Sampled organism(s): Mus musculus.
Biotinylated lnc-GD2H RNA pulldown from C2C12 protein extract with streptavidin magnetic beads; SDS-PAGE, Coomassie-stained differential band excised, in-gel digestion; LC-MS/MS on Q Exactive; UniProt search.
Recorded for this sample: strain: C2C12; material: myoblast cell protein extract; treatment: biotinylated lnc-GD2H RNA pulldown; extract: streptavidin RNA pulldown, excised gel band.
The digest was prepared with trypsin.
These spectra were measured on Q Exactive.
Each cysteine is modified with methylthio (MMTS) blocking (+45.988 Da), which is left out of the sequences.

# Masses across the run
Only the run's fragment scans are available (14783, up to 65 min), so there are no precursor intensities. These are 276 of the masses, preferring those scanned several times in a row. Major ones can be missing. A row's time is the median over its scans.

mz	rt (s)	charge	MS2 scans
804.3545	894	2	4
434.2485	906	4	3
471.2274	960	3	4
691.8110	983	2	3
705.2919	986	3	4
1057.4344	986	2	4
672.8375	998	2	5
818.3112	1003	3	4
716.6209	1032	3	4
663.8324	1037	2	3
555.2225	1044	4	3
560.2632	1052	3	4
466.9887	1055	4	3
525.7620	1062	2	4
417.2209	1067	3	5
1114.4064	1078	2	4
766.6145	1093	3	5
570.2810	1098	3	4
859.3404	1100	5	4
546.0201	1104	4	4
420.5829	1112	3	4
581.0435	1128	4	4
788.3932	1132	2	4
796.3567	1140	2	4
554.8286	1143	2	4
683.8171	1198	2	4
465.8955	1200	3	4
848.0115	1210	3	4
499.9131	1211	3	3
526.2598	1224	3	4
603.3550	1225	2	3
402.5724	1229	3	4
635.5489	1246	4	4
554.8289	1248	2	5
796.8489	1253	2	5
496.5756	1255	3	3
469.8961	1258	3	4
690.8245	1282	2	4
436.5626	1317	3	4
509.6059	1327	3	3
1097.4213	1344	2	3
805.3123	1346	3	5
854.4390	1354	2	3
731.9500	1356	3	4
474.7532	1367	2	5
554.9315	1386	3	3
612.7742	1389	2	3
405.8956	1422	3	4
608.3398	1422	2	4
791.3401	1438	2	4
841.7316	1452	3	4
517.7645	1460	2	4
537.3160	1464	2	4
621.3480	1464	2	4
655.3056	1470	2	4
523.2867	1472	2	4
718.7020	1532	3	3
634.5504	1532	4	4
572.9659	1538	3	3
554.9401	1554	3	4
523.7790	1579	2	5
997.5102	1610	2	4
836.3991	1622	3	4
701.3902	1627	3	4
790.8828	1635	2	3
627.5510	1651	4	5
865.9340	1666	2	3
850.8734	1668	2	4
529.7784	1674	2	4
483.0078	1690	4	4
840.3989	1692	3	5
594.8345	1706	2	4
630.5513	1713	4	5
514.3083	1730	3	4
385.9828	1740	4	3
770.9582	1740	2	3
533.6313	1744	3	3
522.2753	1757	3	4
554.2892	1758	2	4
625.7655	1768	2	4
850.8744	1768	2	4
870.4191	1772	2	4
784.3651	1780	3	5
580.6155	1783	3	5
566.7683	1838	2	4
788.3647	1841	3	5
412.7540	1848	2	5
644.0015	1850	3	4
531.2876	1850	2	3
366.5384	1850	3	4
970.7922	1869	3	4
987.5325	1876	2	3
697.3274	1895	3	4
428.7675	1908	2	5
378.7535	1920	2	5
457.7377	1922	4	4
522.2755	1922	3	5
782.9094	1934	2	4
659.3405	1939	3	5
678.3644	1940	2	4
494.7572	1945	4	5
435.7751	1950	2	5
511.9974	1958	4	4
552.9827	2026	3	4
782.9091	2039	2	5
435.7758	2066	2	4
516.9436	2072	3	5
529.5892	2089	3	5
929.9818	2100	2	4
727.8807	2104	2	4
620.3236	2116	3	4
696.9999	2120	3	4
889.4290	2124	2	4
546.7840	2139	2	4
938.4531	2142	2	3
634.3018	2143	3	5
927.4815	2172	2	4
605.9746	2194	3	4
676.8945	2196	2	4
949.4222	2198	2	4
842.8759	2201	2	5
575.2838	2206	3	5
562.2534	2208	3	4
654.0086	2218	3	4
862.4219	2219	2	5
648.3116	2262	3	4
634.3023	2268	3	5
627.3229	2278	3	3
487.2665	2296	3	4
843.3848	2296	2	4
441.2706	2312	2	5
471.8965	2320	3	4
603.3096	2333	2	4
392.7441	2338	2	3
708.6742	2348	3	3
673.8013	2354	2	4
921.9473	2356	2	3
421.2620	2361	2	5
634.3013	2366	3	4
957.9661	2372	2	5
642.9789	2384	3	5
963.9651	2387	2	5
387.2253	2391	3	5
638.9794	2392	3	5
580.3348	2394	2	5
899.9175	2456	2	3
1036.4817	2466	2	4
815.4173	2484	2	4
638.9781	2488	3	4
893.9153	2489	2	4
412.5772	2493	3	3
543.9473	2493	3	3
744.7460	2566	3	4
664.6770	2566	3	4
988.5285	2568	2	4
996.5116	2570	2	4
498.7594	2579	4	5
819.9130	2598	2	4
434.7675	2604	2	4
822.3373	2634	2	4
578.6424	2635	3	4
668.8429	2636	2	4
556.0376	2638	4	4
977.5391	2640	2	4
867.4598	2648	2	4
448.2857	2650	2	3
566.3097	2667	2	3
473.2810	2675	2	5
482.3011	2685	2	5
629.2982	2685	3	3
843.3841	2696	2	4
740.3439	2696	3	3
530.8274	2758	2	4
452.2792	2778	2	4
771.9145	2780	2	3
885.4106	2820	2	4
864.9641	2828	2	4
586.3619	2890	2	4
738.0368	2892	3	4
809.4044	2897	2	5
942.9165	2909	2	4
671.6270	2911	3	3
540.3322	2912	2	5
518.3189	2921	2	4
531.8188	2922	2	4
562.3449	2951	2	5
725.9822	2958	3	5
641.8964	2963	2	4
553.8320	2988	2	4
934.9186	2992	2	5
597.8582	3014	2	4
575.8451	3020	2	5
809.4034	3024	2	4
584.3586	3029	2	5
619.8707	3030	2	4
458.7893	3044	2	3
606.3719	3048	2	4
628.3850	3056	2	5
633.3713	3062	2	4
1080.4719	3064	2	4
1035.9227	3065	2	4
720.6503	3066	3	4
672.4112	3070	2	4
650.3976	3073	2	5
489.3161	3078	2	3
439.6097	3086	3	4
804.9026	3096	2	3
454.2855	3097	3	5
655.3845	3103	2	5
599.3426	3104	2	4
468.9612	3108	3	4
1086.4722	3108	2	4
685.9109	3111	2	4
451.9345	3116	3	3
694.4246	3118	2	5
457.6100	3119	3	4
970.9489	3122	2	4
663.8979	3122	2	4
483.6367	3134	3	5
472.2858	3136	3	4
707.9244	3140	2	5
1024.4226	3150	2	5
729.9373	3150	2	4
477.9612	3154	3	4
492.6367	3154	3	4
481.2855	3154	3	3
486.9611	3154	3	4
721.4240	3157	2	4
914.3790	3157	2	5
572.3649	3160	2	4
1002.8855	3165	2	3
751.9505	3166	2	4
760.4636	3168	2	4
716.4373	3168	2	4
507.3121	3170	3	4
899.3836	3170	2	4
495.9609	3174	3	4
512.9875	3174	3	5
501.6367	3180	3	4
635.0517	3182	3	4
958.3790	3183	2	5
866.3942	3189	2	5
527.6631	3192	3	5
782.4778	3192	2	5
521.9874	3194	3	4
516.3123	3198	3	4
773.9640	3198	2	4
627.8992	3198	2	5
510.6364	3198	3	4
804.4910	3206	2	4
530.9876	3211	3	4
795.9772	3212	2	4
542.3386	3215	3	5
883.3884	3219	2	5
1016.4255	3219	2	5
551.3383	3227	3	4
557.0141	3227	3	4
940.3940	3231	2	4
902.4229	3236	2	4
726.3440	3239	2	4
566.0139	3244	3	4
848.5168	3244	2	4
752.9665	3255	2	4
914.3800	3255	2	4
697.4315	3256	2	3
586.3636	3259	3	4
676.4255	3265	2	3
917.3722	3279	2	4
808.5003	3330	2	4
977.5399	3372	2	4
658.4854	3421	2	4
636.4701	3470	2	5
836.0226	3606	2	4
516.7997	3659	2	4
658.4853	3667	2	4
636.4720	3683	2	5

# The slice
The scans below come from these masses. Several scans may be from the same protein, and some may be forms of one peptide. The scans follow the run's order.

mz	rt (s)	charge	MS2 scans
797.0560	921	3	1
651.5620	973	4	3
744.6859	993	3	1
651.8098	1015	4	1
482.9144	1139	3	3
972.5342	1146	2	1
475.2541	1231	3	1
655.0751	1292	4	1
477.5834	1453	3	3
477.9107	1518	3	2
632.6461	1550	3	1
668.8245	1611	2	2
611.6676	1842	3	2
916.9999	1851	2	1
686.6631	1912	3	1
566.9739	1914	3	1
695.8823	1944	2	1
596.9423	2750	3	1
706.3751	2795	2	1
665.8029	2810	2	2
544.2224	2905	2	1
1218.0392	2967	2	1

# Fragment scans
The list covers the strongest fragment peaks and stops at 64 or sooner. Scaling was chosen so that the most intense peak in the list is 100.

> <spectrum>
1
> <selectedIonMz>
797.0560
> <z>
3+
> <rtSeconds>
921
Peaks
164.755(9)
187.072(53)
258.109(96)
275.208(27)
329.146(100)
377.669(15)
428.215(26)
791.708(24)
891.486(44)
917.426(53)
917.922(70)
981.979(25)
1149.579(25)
Fragment ions:
  275.208 y2 +KK
  891.486 y8
  1149.579 y10 +EE
  917.426 y16^2
  187.072 b2 +DA
  258.109 b3 +A
  329.146 b4 +A
  428.215 b5 +V
  917.922 y16^2+i
Leading candidate: DAAAVKPTENNEEESASKQDKK
Est. probability: 0.90

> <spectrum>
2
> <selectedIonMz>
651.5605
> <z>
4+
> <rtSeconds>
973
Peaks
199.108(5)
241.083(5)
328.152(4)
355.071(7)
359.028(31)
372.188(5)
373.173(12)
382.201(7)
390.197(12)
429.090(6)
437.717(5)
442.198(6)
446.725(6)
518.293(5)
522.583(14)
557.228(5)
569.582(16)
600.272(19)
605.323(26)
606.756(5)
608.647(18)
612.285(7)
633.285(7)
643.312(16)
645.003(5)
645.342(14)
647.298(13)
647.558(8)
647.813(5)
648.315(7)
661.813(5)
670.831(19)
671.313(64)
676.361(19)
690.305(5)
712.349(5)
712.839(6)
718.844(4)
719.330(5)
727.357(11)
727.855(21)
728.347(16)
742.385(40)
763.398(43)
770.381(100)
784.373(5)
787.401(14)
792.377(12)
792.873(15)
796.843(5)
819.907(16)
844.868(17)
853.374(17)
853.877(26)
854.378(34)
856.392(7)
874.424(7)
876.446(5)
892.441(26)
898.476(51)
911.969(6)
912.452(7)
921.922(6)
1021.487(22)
Fragment ions:
  390.197 y3 +QDK
  518.293 y4 +K
  605.323 y5 +S
  676.361 y6 +A
  763.398 y7 +S
  382.201 y7^2
  892.441 y8 +E
  446.725 y8^2
  1021.487 y9 +E
  853.374 y15^2
  600.272 b6
  671.313 b7 +A
  770.381 b8 +V
  898.476 b9 +K
  727.357 b14^2
  856.392 b16^2 +EE
  372.188 y3-H2O
  373.173 y3-NH3
  874.424 y8-H2O
  437.717 y8-H2O^2
  844.868 y15-NH3^2
  661.813 b13-NH3^2
  718.844 b14-NH3^2
  643.312 a7
  742.385 a8
  647.298 parent-NH3^4
  199.108 int PT
  328.152 int PTE
  853.877 y15^2+i
  854.378 y15^2+2i
Leading candidate: ADRDAAAVKPTENNEEESASKQDK
Est. probability: 0.99

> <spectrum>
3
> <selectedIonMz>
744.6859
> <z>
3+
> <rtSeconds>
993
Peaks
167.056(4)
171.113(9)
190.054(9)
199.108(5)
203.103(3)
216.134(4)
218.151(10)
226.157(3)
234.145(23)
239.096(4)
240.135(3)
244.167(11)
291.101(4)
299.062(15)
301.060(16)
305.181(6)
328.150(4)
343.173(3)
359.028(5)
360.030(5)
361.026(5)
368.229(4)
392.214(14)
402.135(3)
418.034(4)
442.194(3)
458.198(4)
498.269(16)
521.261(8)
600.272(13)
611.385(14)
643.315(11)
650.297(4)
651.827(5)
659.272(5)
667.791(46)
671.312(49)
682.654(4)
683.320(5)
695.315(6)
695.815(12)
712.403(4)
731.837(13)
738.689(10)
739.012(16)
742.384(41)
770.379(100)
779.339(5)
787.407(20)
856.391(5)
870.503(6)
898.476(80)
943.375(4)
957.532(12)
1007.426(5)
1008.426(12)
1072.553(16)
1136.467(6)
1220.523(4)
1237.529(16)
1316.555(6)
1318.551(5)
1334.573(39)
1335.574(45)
Compared with scan 2, the neutral mass is about 371.18 Da lighter. Recurring here: scan 2's b6, b7, b8, b9 and b16^2. Moved by the same mass: scan 2's y5 to 234.145 (y2 here), y6 to 305.181 (y3 here), y7 to 392.214 (y4 here), y8 to 521.261 (y5 here), y9 to 650.297 (y6 here).
Fragment ions:
  234.145 y2 +SK
  305.181 y3 +A
  392.214 y4 +S
  521.261 y5 +E
  650.297 y6 +E
  779.339 y7 +E
  1007.426 y9 +NN
  1136.467 y10 +E
  1237.529 y11 +T
  1334.573 y12 +P
  667.791 y12^2
  731.837 y13^2 +K
  343.173 b3 +ADR
  458.198 b4 +D
  600.272 b6 +AA
  671.312 b7 +A
  770.379 b8 +V
  898.476 b9 +K
  498.269 b10^2 +P
  856.391 b16^2
  216.134 y2-H2O
  1316.555 y12-H2O
  659.272 y12-NH3^2
  643.315 a7
  742.384 a8
  738.689 parent-H2O^3
  739.012 parent-NH3^3
  171.113 int AV
  199.108 int PT
  226.157 int KP
  328.150 int PTE
  442.194 int PTEN
  1335.574 y12+i
Leading candidate: ADRDAAAVKPTENNEEESASK
Est. probability: 0.99

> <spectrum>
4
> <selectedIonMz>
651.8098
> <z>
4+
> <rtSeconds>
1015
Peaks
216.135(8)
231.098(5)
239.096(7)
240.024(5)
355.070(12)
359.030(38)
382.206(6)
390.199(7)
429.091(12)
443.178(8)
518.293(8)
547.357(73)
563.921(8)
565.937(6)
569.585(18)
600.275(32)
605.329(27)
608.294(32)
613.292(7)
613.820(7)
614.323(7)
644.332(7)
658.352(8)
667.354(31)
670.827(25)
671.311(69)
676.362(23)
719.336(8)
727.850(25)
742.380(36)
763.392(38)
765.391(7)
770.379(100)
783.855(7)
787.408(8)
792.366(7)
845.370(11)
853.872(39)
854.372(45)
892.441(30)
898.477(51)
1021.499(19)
Against scan 2, this peptide measures about 1.00 Da heavier. The peaks in common include scan 2's b9, y3, y4, y5, y6, y7, y7^2 and y8. Shifted by that mass, divided by the ion's charge: scan 2's b14^2 to 727.850, y15^2 to 853.872.
Fragment ions:
  390.199 y3 +QDK
  518.293 y4 +K
  605.329 y5 +S
  676.362 y6 +A
  763.392 y7 +S
  382.206 y7^2
  892.441 y8 +E
  853.872 y15^2
  569.585 y15^3
  600.275 b6
  671.311 b7 +A
  770.379 b8 +V
  898.477 b9 +K
  670.827 b13^2
  727.850 b14^2 +N
  792.366 b15^2 +E
  658.352 y6-H2O
  845.370 y15-NH3^2
  719.336 b14-NH3^2
  783.855 b15-NH3^2
  216.135 int SK
  231.098 int TE
  443.178 int PTEN[Deamidated]
  854.372 y15^2+i
Leading candidate: ADRDAAAVKPTEN[Deamidated]NEEESASKQDK
Est. probability: 0.85
Runners-up: ADRDAAAVKPTENN[Deamidated]EEESASKQDK - 0.05
These differ only in where the modification sits.

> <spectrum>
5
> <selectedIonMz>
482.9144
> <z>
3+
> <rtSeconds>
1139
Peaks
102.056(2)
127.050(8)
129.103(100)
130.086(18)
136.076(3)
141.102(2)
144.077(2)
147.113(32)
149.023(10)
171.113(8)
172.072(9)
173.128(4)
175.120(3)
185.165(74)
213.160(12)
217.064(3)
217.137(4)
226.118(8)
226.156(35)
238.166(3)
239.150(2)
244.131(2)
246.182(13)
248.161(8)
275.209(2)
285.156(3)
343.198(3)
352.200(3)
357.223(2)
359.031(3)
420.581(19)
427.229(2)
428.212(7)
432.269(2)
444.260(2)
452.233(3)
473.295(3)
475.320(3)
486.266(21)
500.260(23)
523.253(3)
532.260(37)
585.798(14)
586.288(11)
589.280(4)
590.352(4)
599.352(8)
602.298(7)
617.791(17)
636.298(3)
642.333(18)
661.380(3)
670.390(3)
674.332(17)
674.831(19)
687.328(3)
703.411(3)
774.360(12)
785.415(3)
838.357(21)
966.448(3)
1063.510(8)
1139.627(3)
Fragment ions:
  147.113 y1 +K
  246.182 y2 +V
  636.298 y5 +EM[Oxidation]N
  838.357 y7 +SD
  1063.510 y9 +PK
  532.260 y9^2
  589.280 y10^2 +N
  617.791 y11^2 +G
  674.332 y12^2 +L
  213.160 b2 +VL
  129.103 y1-H2O
  130.086 y1-NH3
  343.198 y3-NH3
  687.328 y6-CH4SO
  774.360 y7-CH4SO
  500.260 y9-CH4SO^2
  523.253 y9-H2O^2
  642.333 y12-CH4SO^2
  185.165 a2
  285.156 int LGN
  427.229 int NPKS
  428.212 int PKSD
  102.056 Imm-E
  674.831 y12^2+i
Leading candidate: VLGNPKSDEM[Oxidation]NVK
Est. probability: 0.99

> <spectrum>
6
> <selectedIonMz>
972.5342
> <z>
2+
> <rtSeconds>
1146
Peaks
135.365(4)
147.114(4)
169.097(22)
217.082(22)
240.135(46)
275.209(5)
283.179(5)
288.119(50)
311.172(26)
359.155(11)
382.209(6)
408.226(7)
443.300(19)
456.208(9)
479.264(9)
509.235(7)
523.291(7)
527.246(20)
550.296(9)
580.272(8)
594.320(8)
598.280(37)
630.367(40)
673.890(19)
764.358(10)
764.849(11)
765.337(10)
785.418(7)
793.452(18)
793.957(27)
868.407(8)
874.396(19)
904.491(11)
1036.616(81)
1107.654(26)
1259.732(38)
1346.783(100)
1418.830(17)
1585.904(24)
Fragment ions:
  147.114 y1 +K
  275.209 y2 +K
  443.300 y4 +PA
  1036.616 y10
  1107.654 y11 +A
  1346.783 y14 +PAA
  673.890 y14^2
  1585.904 y17 +PAA
  793.452 y17^2
  217.082 b2 +SE
  288.119 b3 +A
  359.155 b4 +A
  456.208 b5 +P
  527.246 b6 +A
  598.280 b7 +A
  509.235 b6-H2O
  580.272 b7-H2O
  169.097 int AP
  240.135 int AAP
  311.172 int AAPA
  408.226 int PAAPA
  479.264 int PAAPAA
  523.291 int PPAEK
  793.957 y17^2+i
Leading candidate: SEAAPAAPAAAPPAEKAPAKK
Est. probability: 0.99

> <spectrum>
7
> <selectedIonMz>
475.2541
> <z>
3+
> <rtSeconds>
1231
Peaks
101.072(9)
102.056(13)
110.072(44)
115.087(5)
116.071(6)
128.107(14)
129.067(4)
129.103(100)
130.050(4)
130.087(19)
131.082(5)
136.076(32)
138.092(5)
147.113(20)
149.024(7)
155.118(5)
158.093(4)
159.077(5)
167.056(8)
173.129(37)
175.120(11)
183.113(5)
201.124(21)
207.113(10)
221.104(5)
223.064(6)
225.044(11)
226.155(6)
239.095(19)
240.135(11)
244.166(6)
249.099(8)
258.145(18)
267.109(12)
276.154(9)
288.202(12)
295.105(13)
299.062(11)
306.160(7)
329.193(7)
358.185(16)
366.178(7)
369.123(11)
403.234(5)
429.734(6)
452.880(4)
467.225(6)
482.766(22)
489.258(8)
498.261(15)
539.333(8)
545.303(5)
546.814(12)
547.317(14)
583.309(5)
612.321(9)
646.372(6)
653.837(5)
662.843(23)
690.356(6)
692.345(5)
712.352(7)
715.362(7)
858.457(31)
Fragment ions:
  147.113 y1 +K
  276.154 y2 +E
  646.372 y5 +KLE
  858.457 y7 +PD
  429.734 y7^2
  498.261 y8^2 +H
  612.321 y10^2 +VE
  662.843 y11^2 +T
  201.124 b2 +VT
  129.103 y1-H2O
  130.087 y1-NH3
  258.145 y2-H2O
  489.258 y8-H2O^2
  653.837 y11-H2O^2
  183.113 b2-H2O
  173.129 a2
  366.178 int VEH
  467.225 int TVEH
  583.309 int PDKLE
  712.352 int PDKLEE
  102.056 Imm-E
  110.072 Imm-H
Leading candidate: VTVEHPDKLEEK
Est. probability: 0.99

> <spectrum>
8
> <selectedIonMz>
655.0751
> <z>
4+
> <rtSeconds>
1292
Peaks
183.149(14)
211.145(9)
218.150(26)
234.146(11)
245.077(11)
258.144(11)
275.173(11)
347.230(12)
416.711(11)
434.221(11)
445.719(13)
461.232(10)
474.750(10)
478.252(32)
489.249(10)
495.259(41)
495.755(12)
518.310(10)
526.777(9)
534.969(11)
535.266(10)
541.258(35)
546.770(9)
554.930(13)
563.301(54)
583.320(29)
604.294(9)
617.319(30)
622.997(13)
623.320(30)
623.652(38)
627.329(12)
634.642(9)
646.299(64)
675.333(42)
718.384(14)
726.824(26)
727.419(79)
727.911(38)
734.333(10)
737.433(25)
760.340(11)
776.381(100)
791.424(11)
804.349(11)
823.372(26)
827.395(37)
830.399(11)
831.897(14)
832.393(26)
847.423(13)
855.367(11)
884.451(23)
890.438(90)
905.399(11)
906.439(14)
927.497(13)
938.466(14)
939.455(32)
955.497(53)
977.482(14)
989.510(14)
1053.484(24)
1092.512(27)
Fragment ions:
  234.146 y2 +SK
  347.230 y3 +L
  791.424 y7
  906.439 y8 +D
  977.482 y9 +A
  489.249 y9^2
  1092.512 y10 +D
  546.770 y10^2
  726.824 y14^2
  831.897 y16^2 +PL
  554.930 y16^3
  830.399 y24^3
  884.451 b8
  955.497 b9 +A
  478.252 b9^2
  526.777 b10^2 +P
  583.320 b11^2 +L
  823.372 y16-NH3^2
  434.221 b8-NH3^2
  938.466 b9-NH3
  847.423 b17-H2O^2
  905.399 b18-NH3^2
  927.497 a9
  258.144 int LSG
  832.393 y16^2+i
Leading candidate: KTARPNSEAPLSGSEDADDSNKLSK
Est. probability: 0.90

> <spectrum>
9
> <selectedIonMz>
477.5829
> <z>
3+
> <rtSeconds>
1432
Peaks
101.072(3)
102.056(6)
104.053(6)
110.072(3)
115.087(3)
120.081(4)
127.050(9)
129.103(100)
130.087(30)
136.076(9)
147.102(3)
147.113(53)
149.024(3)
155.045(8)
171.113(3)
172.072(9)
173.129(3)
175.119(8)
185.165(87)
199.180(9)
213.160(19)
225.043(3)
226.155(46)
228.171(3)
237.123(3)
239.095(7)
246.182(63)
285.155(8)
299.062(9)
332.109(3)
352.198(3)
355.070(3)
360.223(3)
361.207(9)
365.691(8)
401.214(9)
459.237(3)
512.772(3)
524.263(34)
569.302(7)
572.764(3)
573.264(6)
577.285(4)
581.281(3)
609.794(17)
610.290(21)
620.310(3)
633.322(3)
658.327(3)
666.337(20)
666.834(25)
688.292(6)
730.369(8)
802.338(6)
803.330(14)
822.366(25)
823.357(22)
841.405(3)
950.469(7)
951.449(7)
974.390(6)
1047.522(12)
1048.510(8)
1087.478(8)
Compared with scan 5, this peptide measures about 15.99 Da lighter. Recurring here: scan 5's b2, y1 and y2. Moved by the same mass, divided by the ion's charge: scan 5's y5 to 620.310, y7 to 822.366, y9 to 1047.522, y9^2 to 524.263, y10^2 to 581.281.
Fragment ions:
  147.113 y1 +K
  246.182 y2 +V
  360.223 y3 +N
  620.310 y5 +EM
  822.366 y7 +SD
  950.469 y8 +K
  1047.522 y9 +P
  524.263 y9^2
  581.281 y10^2 +N
  609.794 y11^2 +G
  666.337 y12^2 +L
  213.160 b2 +VL
  129.103 y1-H2O
  130.087 y1-NH3
  228.171 y2-H2O
  572.764 y10-NH3^2
  185.165 a2
  171.113 int LG
  172.072 int GN
  226.155 int PK
  285.155 int LGN
  332.109 int SDE
  102.056 Imm-E
  104.053 Imm-M
  610.290 y11^2+i
  666.834 y12^2+i
Leading candidate: VLGNPKSDEMNVK
Est. probability: 0.99

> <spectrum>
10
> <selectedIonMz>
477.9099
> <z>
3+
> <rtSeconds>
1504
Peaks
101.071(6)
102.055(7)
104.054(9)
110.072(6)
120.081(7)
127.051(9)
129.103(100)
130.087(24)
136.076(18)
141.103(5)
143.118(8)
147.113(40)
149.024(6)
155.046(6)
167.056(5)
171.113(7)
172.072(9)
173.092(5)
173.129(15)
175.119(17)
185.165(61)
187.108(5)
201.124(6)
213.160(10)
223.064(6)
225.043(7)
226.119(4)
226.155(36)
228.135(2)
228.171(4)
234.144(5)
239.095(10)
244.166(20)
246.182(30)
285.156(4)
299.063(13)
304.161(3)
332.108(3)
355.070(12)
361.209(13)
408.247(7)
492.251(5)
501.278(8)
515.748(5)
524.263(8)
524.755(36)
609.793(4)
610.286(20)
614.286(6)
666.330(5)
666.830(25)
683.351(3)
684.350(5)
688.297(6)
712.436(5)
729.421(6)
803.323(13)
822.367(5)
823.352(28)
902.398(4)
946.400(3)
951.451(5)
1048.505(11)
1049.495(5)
Relative to scan 9, this peptide measures about 0.98 Da heavier. Shared peaks include scan 9's b2, y1 and y2. Moved by the same mass, divided by the ion's charge: scan 9's y3 to 361.209, y7 to 823.352, y8 to 951.451, y9 to 1048.505, y9^2 to 524.755.
Fragment ions:
  147.113 y1 +K
  246.182 y2 +V
  361.209 y3 +N[Deamidated]
  492.251 y4 +M
  823.352 y7 +SDE
  951.451 y8 +K
  1048.505 y9 +P
  524.755 y9^2
  610.286 y11^2 +GN
  666.830 y12^2 +L
  213.160 b2 +VL
  129.103 y1-H2O
  130.087 y1-NH3
  228.171 y2-H2O
  515.748 y9-H2O^2
  185.165 a2
  143.118 int LG-CO
  171.113 int LG
  172.072 int GN
  226.155 int PK
  285.156 int LGN
  332.108 int SDE
  688.297 int PKSDEM
  102.055 Imm-E
  104.054 Imm-M
Leading candidate: VLGNPKSDEMN[Deamidated]VK
Est. probability: 0.99

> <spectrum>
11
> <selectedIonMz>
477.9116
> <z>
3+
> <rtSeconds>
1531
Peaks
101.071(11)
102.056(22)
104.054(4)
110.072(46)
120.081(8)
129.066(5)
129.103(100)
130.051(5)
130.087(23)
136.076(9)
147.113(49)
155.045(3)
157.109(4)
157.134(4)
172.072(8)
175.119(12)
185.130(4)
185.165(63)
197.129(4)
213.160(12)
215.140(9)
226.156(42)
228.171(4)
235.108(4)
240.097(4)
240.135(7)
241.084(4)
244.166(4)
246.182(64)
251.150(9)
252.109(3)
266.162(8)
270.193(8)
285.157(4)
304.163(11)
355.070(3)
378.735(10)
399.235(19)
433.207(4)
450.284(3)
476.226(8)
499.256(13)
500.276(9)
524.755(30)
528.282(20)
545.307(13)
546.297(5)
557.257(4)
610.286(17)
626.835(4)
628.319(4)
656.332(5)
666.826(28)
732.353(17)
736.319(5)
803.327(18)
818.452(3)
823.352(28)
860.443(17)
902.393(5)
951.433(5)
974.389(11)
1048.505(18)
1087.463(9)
Same precursor as scan 10 and at about the same time. The peaks in common include scan 10's b2, y1, y2, y7, y9, y9^2, y11^2 and y12^2.
Fragment ions:
  147.113 y1 +K
  246.182 y2 +V
  736.319 y6
  823.352 y7 +S
  476.226 y8^2 +K
  1048.505 y9 +P
  524.755 y9^2
  610.286 y11^2 +GN
  666.826 y12^2 +L
  213.160 b2 +VL
  129.103 y1-H2O
  130.087 y1-NH3
  228.171 y2-H2O
  185.165 a2
  285.157 int LGN
  557.257 int PKSDE
  102.056 Imm-E
  104.054 Imm-M
Leading candidate: VLGNPKSDEMN[Deamidated]VK
Est. probability: 0.98

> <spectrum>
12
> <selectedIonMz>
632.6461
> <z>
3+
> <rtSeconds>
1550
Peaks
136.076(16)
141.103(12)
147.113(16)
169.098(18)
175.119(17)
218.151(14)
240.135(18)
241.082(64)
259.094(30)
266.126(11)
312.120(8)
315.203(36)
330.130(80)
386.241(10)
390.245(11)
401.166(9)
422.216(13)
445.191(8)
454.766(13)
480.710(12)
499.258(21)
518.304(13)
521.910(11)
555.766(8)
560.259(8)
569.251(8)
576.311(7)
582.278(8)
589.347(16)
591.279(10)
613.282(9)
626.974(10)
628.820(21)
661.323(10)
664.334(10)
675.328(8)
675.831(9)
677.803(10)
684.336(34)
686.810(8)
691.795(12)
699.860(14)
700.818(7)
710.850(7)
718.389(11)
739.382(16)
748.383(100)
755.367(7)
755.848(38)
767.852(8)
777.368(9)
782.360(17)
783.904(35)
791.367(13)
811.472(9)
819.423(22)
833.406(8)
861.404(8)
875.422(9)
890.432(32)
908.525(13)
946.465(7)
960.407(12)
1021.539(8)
Fragment ions:
  147.113 y1 +K
  218.151 y2 +A
  315.203 y3 +P
  386.241 y4 +A
  811.472 y8
  908.525 y9 +P
  454.766 y9^2
  755.848 b16^2
  791.367 b17^2 +A
  875.422 b19^2 +PA
  890.432 b11-H3PO4
  782.360 b17-H2O^2
  626.974 parent-NH3^3
  240.135 int AAP
Leading candidate: S[Phospho]EAAPAAPAAAPPAEKAPAK
Est. probability: 0.35
Runners-up: something unlisted - 0.65

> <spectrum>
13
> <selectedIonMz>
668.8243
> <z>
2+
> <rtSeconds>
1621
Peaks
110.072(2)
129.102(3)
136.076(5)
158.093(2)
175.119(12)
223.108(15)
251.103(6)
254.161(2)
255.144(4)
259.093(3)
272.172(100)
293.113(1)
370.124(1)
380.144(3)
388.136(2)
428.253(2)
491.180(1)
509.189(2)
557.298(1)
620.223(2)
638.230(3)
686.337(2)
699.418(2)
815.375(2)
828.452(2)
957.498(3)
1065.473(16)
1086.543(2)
Fragment ions:
  175.119 y1 +R
  272.172 y2 +P
  699.418 y6
  828.452 y7 +E
  957.498 y8 +E
  1086.543 y9 +E
  251.103 b2 +SY
  380.144 b3 +E
  509.189 b4 +E
  638.230 b5 +E
  1065.473 b9
  158.093 y1-NH3
  254.161 y2-H2O
  255.144 y2-NH3
  491.180 b4-H2O
  620.223 b5-H2O
  223.108 a2
  259.093 int EE
  293.113 int YE
  370.124 int EEE-H2O
  388.136 int EEE
  428.253 int LAKD
  136.076 Imm-Y
Leading candidate: SYEEELAKDPR
Est. probability: 0.99

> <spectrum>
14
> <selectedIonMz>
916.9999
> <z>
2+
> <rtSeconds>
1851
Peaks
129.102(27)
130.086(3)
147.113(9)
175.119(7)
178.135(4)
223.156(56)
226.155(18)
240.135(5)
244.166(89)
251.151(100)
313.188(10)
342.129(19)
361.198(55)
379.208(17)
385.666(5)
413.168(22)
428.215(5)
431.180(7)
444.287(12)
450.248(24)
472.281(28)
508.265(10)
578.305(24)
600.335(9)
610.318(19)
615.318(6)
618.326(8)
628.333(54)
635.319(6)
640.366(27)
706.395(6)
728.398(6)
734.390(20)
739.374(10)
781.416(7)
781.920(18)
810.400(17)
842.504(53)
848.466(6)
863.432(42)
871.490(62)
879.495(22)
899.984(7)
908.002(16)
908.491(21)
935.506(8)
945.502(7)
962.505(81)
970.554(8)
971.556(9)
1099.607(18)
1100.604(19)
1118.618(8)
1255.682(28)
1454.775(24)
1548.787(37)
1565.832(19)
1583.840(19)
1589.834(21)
Fragment ions:
  147.113 y1 +K
  244.166 y2 +P
  444.287 y4 +SL
  871.490 y8
  970.554 y9 +V
  1099.607 y10 +E
  1255.682 y12 +GV
  1454.775 y14 +AQ
  848.466 y16^2 +LQ
  251.151 b2 +HL
  379.208 b3 +Q
  450.248 b4 +A
  578.305 b5 +Q
  635.319 b6 +G
  734.390 b7 +V
  863.432 b8 +E
  962.505 b9 +V
  1589.834 b15
  129.102 y1-H2O
  130.086 y1-NH3
  226.155 y2-H2O
  1565.832 y15-NH3
  361.198 b3-H2O
  223.156 a2
  706.395 a7
  908.002 parent-H2O^2
  908.491 parent-NH3^2
  313.188 int LQA
  428.215 int PSKD
  628.333 int PSKDSL
  971.556 y9+i
  1100.604 y10+i
Leading candidate: HLQAQGVEVPSKDSLPK
Est. probability: 0.99

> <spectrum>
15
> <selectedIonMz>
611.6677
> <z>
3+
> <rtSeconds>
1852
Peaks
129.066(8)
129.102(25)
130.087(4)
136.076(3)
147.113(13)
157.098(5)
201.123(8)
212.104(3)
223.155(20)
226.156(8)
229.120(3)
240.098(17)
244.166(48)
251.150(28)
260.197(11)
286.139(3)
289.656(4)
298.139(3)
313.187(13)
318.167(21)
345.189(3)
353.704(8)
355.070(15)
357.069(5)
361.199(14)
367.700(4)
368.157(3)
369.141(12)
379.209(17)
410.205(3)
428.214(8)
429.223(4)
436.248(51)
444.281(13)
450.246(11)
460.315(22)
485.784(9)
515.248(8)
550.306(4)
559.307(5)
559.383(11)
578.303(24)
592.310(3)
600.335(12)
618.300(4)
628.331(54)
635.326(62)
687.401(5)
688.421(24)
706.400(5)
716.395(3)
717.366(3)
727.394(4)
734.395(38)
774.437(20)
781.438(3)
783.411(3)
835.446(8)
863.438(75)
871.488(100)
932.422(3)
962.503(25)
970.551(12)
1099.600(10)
The same neutral mass as scan 14, in a different charge state and at about the same time. The peaks in common include that scan's b8, b9, y1, y2, y4, y8, y9 and y10.
Fragment ions:
  147.113 y1 +K
  244.166 y2 +P
  444.281 y4 +SL
  559.307 y5 +D
  687.401 y6 +K
  774.437 y7 +S
  871.488 y8 +P
  436.248 y8^2
  970.551 y9 +V
  485.784 y9^2
  1099.600 y10 +E
  550.306 y10^2
  251.150 b2 +HL
  379.209 b3 +Q
  450.246 b4 +A
  578.303 b5 +Q
  289.656 b5^2
  635.326 b6 +G
  318.167 b6^2
  734.395 b7 +V
  367.700 b7^2
  863.438 b8 +E
  962.503 b9 +V
  129.102 y1-H2O
  130.087 y1-NH3
  226.156 y2-H2O
  783.411 y15-NH3^2
  361.199 b3-H2O
  618.300 b6-NH3
  717.366 b7-NH3
  223.155 a2
  706.400 a7
  835.446 a8
  157.098 int GV
  201.123 int SL
  229.120 int VE
  286.139 int GVE
  313.187 int LQA
  428.214 int PSKD
  515.248 int PSKDS
  628.331 int PSKDSL
Leading candidate: HLQAQGVEVPSKDSLPK
Est. probability: 0.99

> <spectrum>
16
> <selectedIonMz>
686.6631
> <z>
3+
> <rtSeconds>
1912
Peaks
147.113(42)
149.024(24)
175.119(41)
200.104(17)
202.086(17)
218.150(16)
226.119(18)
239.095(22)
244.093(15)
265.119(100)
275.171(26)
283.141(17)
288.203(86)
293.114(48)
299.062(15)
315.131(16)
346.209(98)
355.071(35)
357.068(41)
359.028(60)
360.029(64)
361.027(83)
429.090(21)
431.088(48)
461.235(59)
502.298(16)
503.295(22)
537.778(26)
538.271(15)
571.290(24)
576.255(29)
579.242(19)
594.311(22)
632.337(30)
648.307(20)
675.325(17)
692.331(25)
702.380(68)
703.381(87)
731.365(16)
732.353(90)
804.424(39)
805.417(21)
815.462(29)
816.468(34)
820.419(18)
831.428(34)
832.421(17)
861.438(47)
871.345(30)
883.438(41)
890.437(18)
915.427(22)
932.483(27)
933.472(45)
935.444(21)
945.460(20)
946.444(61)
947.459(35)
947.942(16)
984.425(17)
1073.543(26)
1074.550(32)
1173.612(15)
Fragment ions:
  147.113 y1 +K
  218.150 y2 +A
  275.171 y3 +G
  346.209 y4 +A
  461.235 y5 +N[Deamidated]
  576.255 y6 +D
  675.325 y7 +V
  732.353 y8 +G
  831.428 y9 +V
  946.444 y10 +D
  1074.550 y11 +K
  537.778 y11^2
  594.311 y12^2 +I
  883.438 y17^2
  947.942 y18^2 +E
  293.114 b2 +YE
  871.345 b7
  984.425 b8 +I
  692.331 b12^2
  265.119 a2
  200.104 int AGA
  244.093 int N[Deamidated]AG
  315.131 int N[Deamidated]AGA
Leading candidate: YEN[Deamidated]GKYDIKDVGVDN[Deamidated]AGAK
Est. probability: 0.95

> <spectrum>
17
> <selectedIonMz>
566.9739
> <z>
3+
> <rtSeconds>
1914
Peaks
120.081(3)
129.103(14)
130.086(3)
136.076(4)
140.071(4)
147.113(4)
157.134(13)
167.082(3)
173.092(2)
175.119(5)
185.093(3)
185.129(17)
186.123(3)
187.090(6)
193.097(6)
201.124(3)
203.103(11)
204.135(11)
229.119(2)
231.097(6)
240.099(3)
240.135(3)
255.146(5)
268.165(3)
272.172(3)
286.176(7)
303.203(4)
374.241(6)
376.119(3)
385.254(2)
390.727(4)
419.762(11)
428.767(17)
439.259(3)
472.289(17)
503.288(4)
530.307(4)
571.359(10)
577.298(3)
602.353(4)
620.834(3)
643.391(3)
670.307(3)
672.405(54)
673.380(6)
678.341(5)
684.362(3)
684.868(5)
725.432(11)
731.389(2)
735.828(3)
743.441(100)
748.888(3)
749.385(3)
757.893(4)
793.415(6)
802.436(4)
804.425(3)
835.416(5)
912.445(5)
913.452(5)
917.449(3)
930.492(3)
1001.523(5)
Fragment ions:
  147.113 y1 +K
  204.135 y2 +G
  374.241 y4 +GL
  503.288 y5 +E
  602.353 y6 +V
  731.389 y7 +E
  802.436 y8 +A
  930.492 y9 +Q
  1001.523 y10 +A
  757.893 y14^2
  793.415 y15^2 +A
  185.129 b2 +IA
  129.103 y1-H2O
  130.086 y1-NH3
  186.123 y2-H2O
  620.834 y12-NH3^2
  684.362 y13-H2O^2
  684.868 y13-NH3^2
  748.888 y14-H2O^2
  749.385 y14-NH3^2
  157.134 a2
  286.176 a3
Leading candidate: IAEQQKAQAEVEGLGK
Est. probability: 0.99

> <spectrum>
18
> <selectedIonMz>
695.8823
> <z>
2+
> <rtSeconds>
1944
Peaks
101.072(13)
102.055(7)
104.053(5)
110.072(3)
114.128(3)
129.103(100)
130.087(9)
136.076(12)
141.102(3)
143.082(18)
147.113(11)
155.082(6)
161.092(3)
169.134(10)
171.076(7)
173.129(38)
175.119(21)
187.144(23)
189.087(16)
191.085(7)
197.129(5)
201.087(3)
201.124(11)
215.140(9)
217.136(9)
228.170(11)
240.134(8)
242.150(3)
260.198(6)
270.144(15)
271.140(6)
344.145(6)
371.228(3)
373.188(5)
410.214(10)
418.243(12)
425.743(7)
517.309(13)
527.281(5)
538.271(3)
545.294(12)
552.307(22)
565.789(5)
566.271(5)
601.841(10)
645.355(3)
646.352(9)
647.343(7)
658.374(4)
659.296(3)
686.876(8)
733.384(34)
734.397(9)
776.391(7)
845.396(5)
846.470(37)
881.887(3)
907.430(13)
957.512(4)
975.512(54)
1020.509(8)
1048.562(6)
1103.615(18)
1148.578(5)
Fragment ions:
  175.119 y1 +R
  418.243 y4 +GSV
  517.309 y5 +V
  646.352 y6 +E
  733.384 y7 +S
  846.470 y8 +L
  975.512 y9 +E
  1103.615 y10 +K
  552.307 y10^2
  601.841 y11^2 +V
  645.355 y12^2 +S
  189.087 b2 +TS
  545.294 b5 +VKE
  658.374 b6 +L
  171.076 b2-H2O
  270.144 b3-H2O
  527.281 b5-H2O
  161.092 a2
  686.876 parent-H2O^2
  173.129 int LS-CO
  201.124 int LS
  228.170 int VK
  371.228 int KEL
  102.055 Imm-E
Leading candidate: TSVKELSEVGSVR
Est. probability: 0.99

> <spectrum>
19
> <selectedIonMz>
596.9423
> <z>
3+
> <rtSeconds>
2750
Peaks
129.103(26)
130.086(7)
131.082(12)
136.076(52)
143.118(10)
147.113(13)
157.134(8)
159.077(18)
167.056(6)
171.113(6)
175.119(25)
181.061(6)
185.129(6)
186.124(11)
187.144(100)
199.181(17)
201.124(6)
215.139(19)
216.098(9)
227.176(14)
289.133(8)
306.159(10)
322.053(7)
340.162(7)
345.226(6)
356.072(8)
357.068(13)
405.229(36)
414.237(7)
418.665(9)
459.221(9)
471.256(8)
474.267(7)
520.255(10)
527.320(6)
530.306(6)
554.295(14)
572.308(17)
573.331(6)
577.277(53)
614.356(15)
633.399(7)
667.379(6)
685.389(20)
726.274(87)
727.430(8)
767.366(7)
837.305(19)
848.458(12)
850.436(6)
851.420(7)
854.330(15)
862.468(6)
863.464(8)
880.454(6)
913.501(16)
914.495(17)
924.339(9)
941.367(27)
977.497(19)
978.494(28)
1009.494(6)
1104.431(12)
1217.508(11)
Fragment ions:
  175.119 y1 +R
  306.159 y2 +M
  405.229 y3 +V
  520.255 y4 +D
  577.277 y5 +G
  726.274 y6 +C
  854.330 y7 +Q
  941.367 y8 +S
  1104.431 y9 +Y
  1217.508 y10 +L
  159.077 b2 +TG
  459.221 b5 +DGK
  572.308 b6 +I
  685.389 b7 +L
  848.458 b8 +Y
  289.133 y2-NH3
  837.305 y7-NH3
  418.665 y7-H2O^2
  924.339 y8-NH3
  554.295 b6-H2O
  667.379 b7-H2O
  131.082 a2
  186.124 int GK
  199.181 int IL-CO
  216.098 int SQ
  227.176 int IL
  322.053 int CGD
  414.237 int DGKI
  136.076 Imm-Y
Leading candidate: TGDGKILYSQCGDVMR
Est. probability: 0.99

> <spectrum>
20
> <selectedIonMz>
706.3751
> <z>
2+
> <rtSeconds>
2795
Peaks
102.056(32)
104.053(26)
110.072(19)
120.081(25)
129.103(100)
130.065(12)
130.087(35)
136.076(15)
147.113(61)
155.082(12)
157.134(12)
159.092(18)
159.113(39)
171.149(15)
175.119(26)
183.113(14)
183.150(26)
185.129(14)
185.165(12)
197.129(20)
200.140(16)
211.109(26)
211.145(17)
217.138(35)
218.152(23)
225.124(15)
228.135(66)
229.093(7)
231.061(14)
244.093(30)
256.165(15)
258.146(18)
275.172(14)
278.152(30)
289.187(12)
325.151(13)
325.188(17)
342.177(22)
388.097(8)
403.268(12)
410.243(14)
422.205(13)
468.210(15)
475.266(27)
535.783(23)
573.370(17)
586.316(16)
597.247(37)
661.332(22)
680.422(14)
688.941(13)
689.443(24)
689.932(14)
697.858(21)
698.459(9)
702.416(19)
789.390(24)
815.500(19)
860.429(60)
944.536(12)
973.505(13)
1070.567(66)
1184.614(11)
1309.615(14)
Fragment ions:
  147.113 y1 +K
  275.172 y2 +Q
  403.268 y3 +K
  573.370 y5 +GL
  702.416 y6 +E
  815.500 y7 +L
  944.536 y8 +E
  225.124 b2 +[Gln->pyro-Glu]-QL
  468.210 b4 +EN
  597.247 b5 +E
  129.103 y1-H2O
  130.087 y1-NH3
  258.146 y2-NH3
  197.129 a2
  697.858 parent-NH3^2
  102.056 Imm-E
Leading candidate: [Gln->pyro-Glu]-QLENELEGLKQK
Est. probability: 0.99

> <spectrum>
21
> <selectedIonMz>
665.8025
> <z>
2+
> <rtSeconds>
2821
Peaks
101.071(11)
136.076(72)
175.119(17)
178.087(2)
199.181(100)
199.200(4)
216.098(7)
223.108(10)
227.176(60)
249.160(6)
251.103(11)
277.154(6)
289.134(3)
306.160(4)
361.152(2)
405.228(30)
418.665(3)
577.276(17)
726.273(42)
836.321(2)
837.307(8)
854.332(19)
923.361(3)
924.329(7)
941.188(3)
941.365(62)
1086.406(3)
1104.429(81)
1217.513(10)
Compared with scan 19, this peptide measures about 458.21 Da lighter. The peaks in common include scan 19's y2, y3, y5, y6, y7, y8, y9 and y10. Shifted by that mass: that scan's b7 to 227.176 (b2 here).
Fragment ions:
  175.119 y1 +R
  306.160 y2 +M
  405.228 y3 +V
  577.276 y5 +GD
  726.273 y6 +C
  854.332 y7 +Q
  941.365 y8 +S
  1104.429 y9 +Y
  1217.513 y10 +L
  227.176 b2 +IL
  289.134 y2-NH3
  836.321 y7-H2O
  837.307 y7-NH3
  418.665 y7-H2O^2
  923.361 y8-H2O
  199.181 a2
  216.098 int SQ
  223.108 int YS-CO
  249.160 int LY-CO
  251.103 int YS
  277.154 int LY
  101.071 Imm-Q
  136.076 Imm-Y
Leading candidate: ILYSQCGDVMR
Est. probability: 0.99

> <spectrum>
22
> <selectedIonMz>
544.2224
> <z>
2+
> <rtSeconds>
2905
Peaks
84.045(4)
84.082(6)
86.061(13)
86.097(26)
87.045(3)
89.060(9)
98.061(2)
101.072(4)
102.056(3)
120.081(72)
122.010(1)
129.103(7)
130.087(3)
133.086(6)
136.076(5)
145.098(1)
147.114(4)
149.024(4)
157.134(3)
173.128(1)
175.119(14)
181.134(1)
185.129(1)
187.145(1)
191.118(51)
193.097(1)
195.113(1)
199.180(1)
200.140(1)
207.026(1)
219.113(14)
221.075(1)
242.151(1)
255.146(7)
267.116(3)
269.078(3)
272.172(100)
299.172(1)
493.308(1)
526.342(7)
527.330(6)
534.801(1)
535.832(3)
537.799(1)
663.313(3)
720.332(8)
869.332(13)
Fragment ions:
  175.119 y1 +R
  272.172 y2 +P
  663.313 y5 +FED
  720.332 y6 +G
  869.332 y7 +C
  219.113 b2 +AF
  255.146 y2-NH3
  191.118 a2
  207.026 int CG
  84.045 Imm-E-H2O
  102.056 Imm-E
  120.081 Imm-F
Leading candidate: AFCGFEDPR
Est. probability: 0.99

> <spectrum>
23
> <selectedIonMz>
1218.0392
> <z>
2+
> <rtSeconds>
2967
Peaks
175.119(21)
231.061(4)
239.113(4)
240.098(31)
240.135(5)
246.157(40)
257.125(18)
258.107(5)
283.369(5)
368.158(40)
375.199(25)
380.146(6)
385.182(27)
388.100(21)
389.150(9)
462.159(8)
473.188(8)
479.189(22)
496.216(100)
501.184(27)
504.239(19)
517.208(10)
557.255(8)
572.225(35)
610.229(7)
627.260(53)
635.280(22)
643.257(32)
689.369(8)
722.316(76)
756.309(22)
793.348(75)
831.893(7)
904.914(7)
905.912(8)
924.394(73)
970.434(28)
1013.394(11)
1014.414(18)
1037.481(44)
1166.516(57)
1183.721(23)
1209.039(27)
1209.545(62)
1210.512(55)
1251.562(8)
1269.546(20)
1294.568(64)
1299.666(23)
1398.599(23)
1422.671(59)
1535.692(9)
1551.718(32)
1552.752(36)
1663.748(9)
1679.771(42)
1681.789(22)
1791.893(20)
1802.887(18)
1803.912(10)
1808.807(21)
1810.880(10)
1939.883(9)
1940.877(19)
Fragment ions:
  175.119 y1 +R
  246.157 y2 +A
  375.199 y3 +E
  504.239 y4 +E
  635.280 y5 +M
  722.316 y6 +S
  793.348 y7 +A
  924.394 y8 +M
  1037.481 y9 +L
  1166.516 y10 +E
  1294.568 y11 +Q
  1422.671 y12 +K
  1551.718 y13 +E
  1679.771 y14 +Q
  1808.807 y15 +E
  904.914 y15^2
  1939.883 y16 +M
  970.434 y16^2
  240.098 b2 +[Gln->pyro-Glu]-QQ
  368.158 b3 +Q
  496.216 b4 +Q
  627.260 b5 +M
  756.309 b6 +E
  1013.394 b8 +QE
  1269.546 b10 +KQ
  1398.599 b11 +E
  831.893 y14-NH3^2
  479.189 b4-NH3
  610.229 b5-NH3
  1251.562 b10-H2O
  1209.039 parent-H2O^2
  1209.545 parent-NH3^2
  257.125 int QQ
  258.107 int EQ
  385.182 int QQQ
  389.150 int QME
  517.208 int QQME
  1940.877 y16+i
Leading candidate: [Gln->pyro-Glu]-QQQQMEQEKQELMASMEEAR
Est. probability: 0.99

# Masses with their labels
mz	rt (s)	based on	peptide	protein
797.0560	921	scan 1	DAAAVKPTENNEEESASKQDKK	Eif5b
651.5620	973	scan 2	ADRDAAAVKPTENNEEESASKQDK	Eif5b
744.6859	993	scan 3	ADRDAAAVKPTENNEEESASK	Eif5b
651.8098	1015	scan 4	ADRDAAAVKPTEN[Deamidated]NEEESASKQDK (site uncertain)	Eif5b
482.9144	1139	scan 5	VLGNPKSDEM[Oxidation]NVK	Myl6
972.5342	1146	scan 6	SEAAPAAPAAAPPAEKAPAKK	H1-2
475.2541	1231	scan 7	VTVEHPDKLEEK	malE
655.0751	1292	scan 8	KTARPNSEAPLSGSEDADDSNKLSK	Eif5b
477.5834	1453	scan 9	VLGNPKSDEMNVK	Myl6
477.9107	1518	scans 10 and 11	VLGNPKSDEMN[Deamidated]VK	Myl6
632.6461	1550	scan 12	S[Phospho]EAAPAAPAAAPPAEKAPAK (only a guess)	H1-2, if the peptide is right
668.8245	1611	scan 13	SYEEELAKDPR	malE
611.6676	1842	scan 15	HLQAQGVEVPSKDSLPK	Eif5b
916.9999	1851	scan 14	HLQAQGVEVPSKDSLPK	Eif5b
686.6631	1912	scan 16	YEN[Deamidated]GKYDIKDVGVDN[Deamidated]AGAK	malE
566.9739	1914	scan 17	IAEQQKAQAEVEGLGK	Plec
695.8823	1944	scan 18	TSVKELSEVGSVR	Plec
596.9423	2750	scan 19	TGDGKILYSQCGDVMR	Myl6
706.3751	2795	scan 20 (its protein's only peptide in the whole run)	[Gln->pyro-Glu]-QLENELEGLKQK	Cdc42bpa (rests on one peptide)
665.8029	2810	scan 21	ILYSQCGDVMR	Myl6
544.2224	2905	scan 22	AFCGFEDPR	Plec
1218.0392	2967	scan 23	[Gln->pyro-Glu]-QQQQMEQEKQELMASMEEAR	Plec

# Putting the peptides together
- Scans 1, 2, 3, 4, 8, 14 and 15: 5 peptides of Eukaryotic translation initiation factor 5B (Eif5b, Q05D44). These scans cover residues 74-98, 126-150 and 424-440 of its 1216 residues.
- Scans 5, 9, 10, 11, 19 and 21: 3 peptides of Myosin light polypeptide 6 (Myl6, Q60605). These scans cover residues 22-37 and 51-63 of its 151 residues.
- Scans 7, 13 and 16: 3 peptides of Maltose/maltodextrin-binding periplasmic protein (malE, P0AEX9, Escherichia coli). These scans cover residues 61-72, 197-215 and 332-342 of its 396 residues.
- Scans 17, 18, 22 and 23: 4 peptides of Plectin (Plec, Q9QXS1). These scans cover residues 1168-1183, 2682-2701, 3480-3492 and 4499-4507 of its 4691 residues.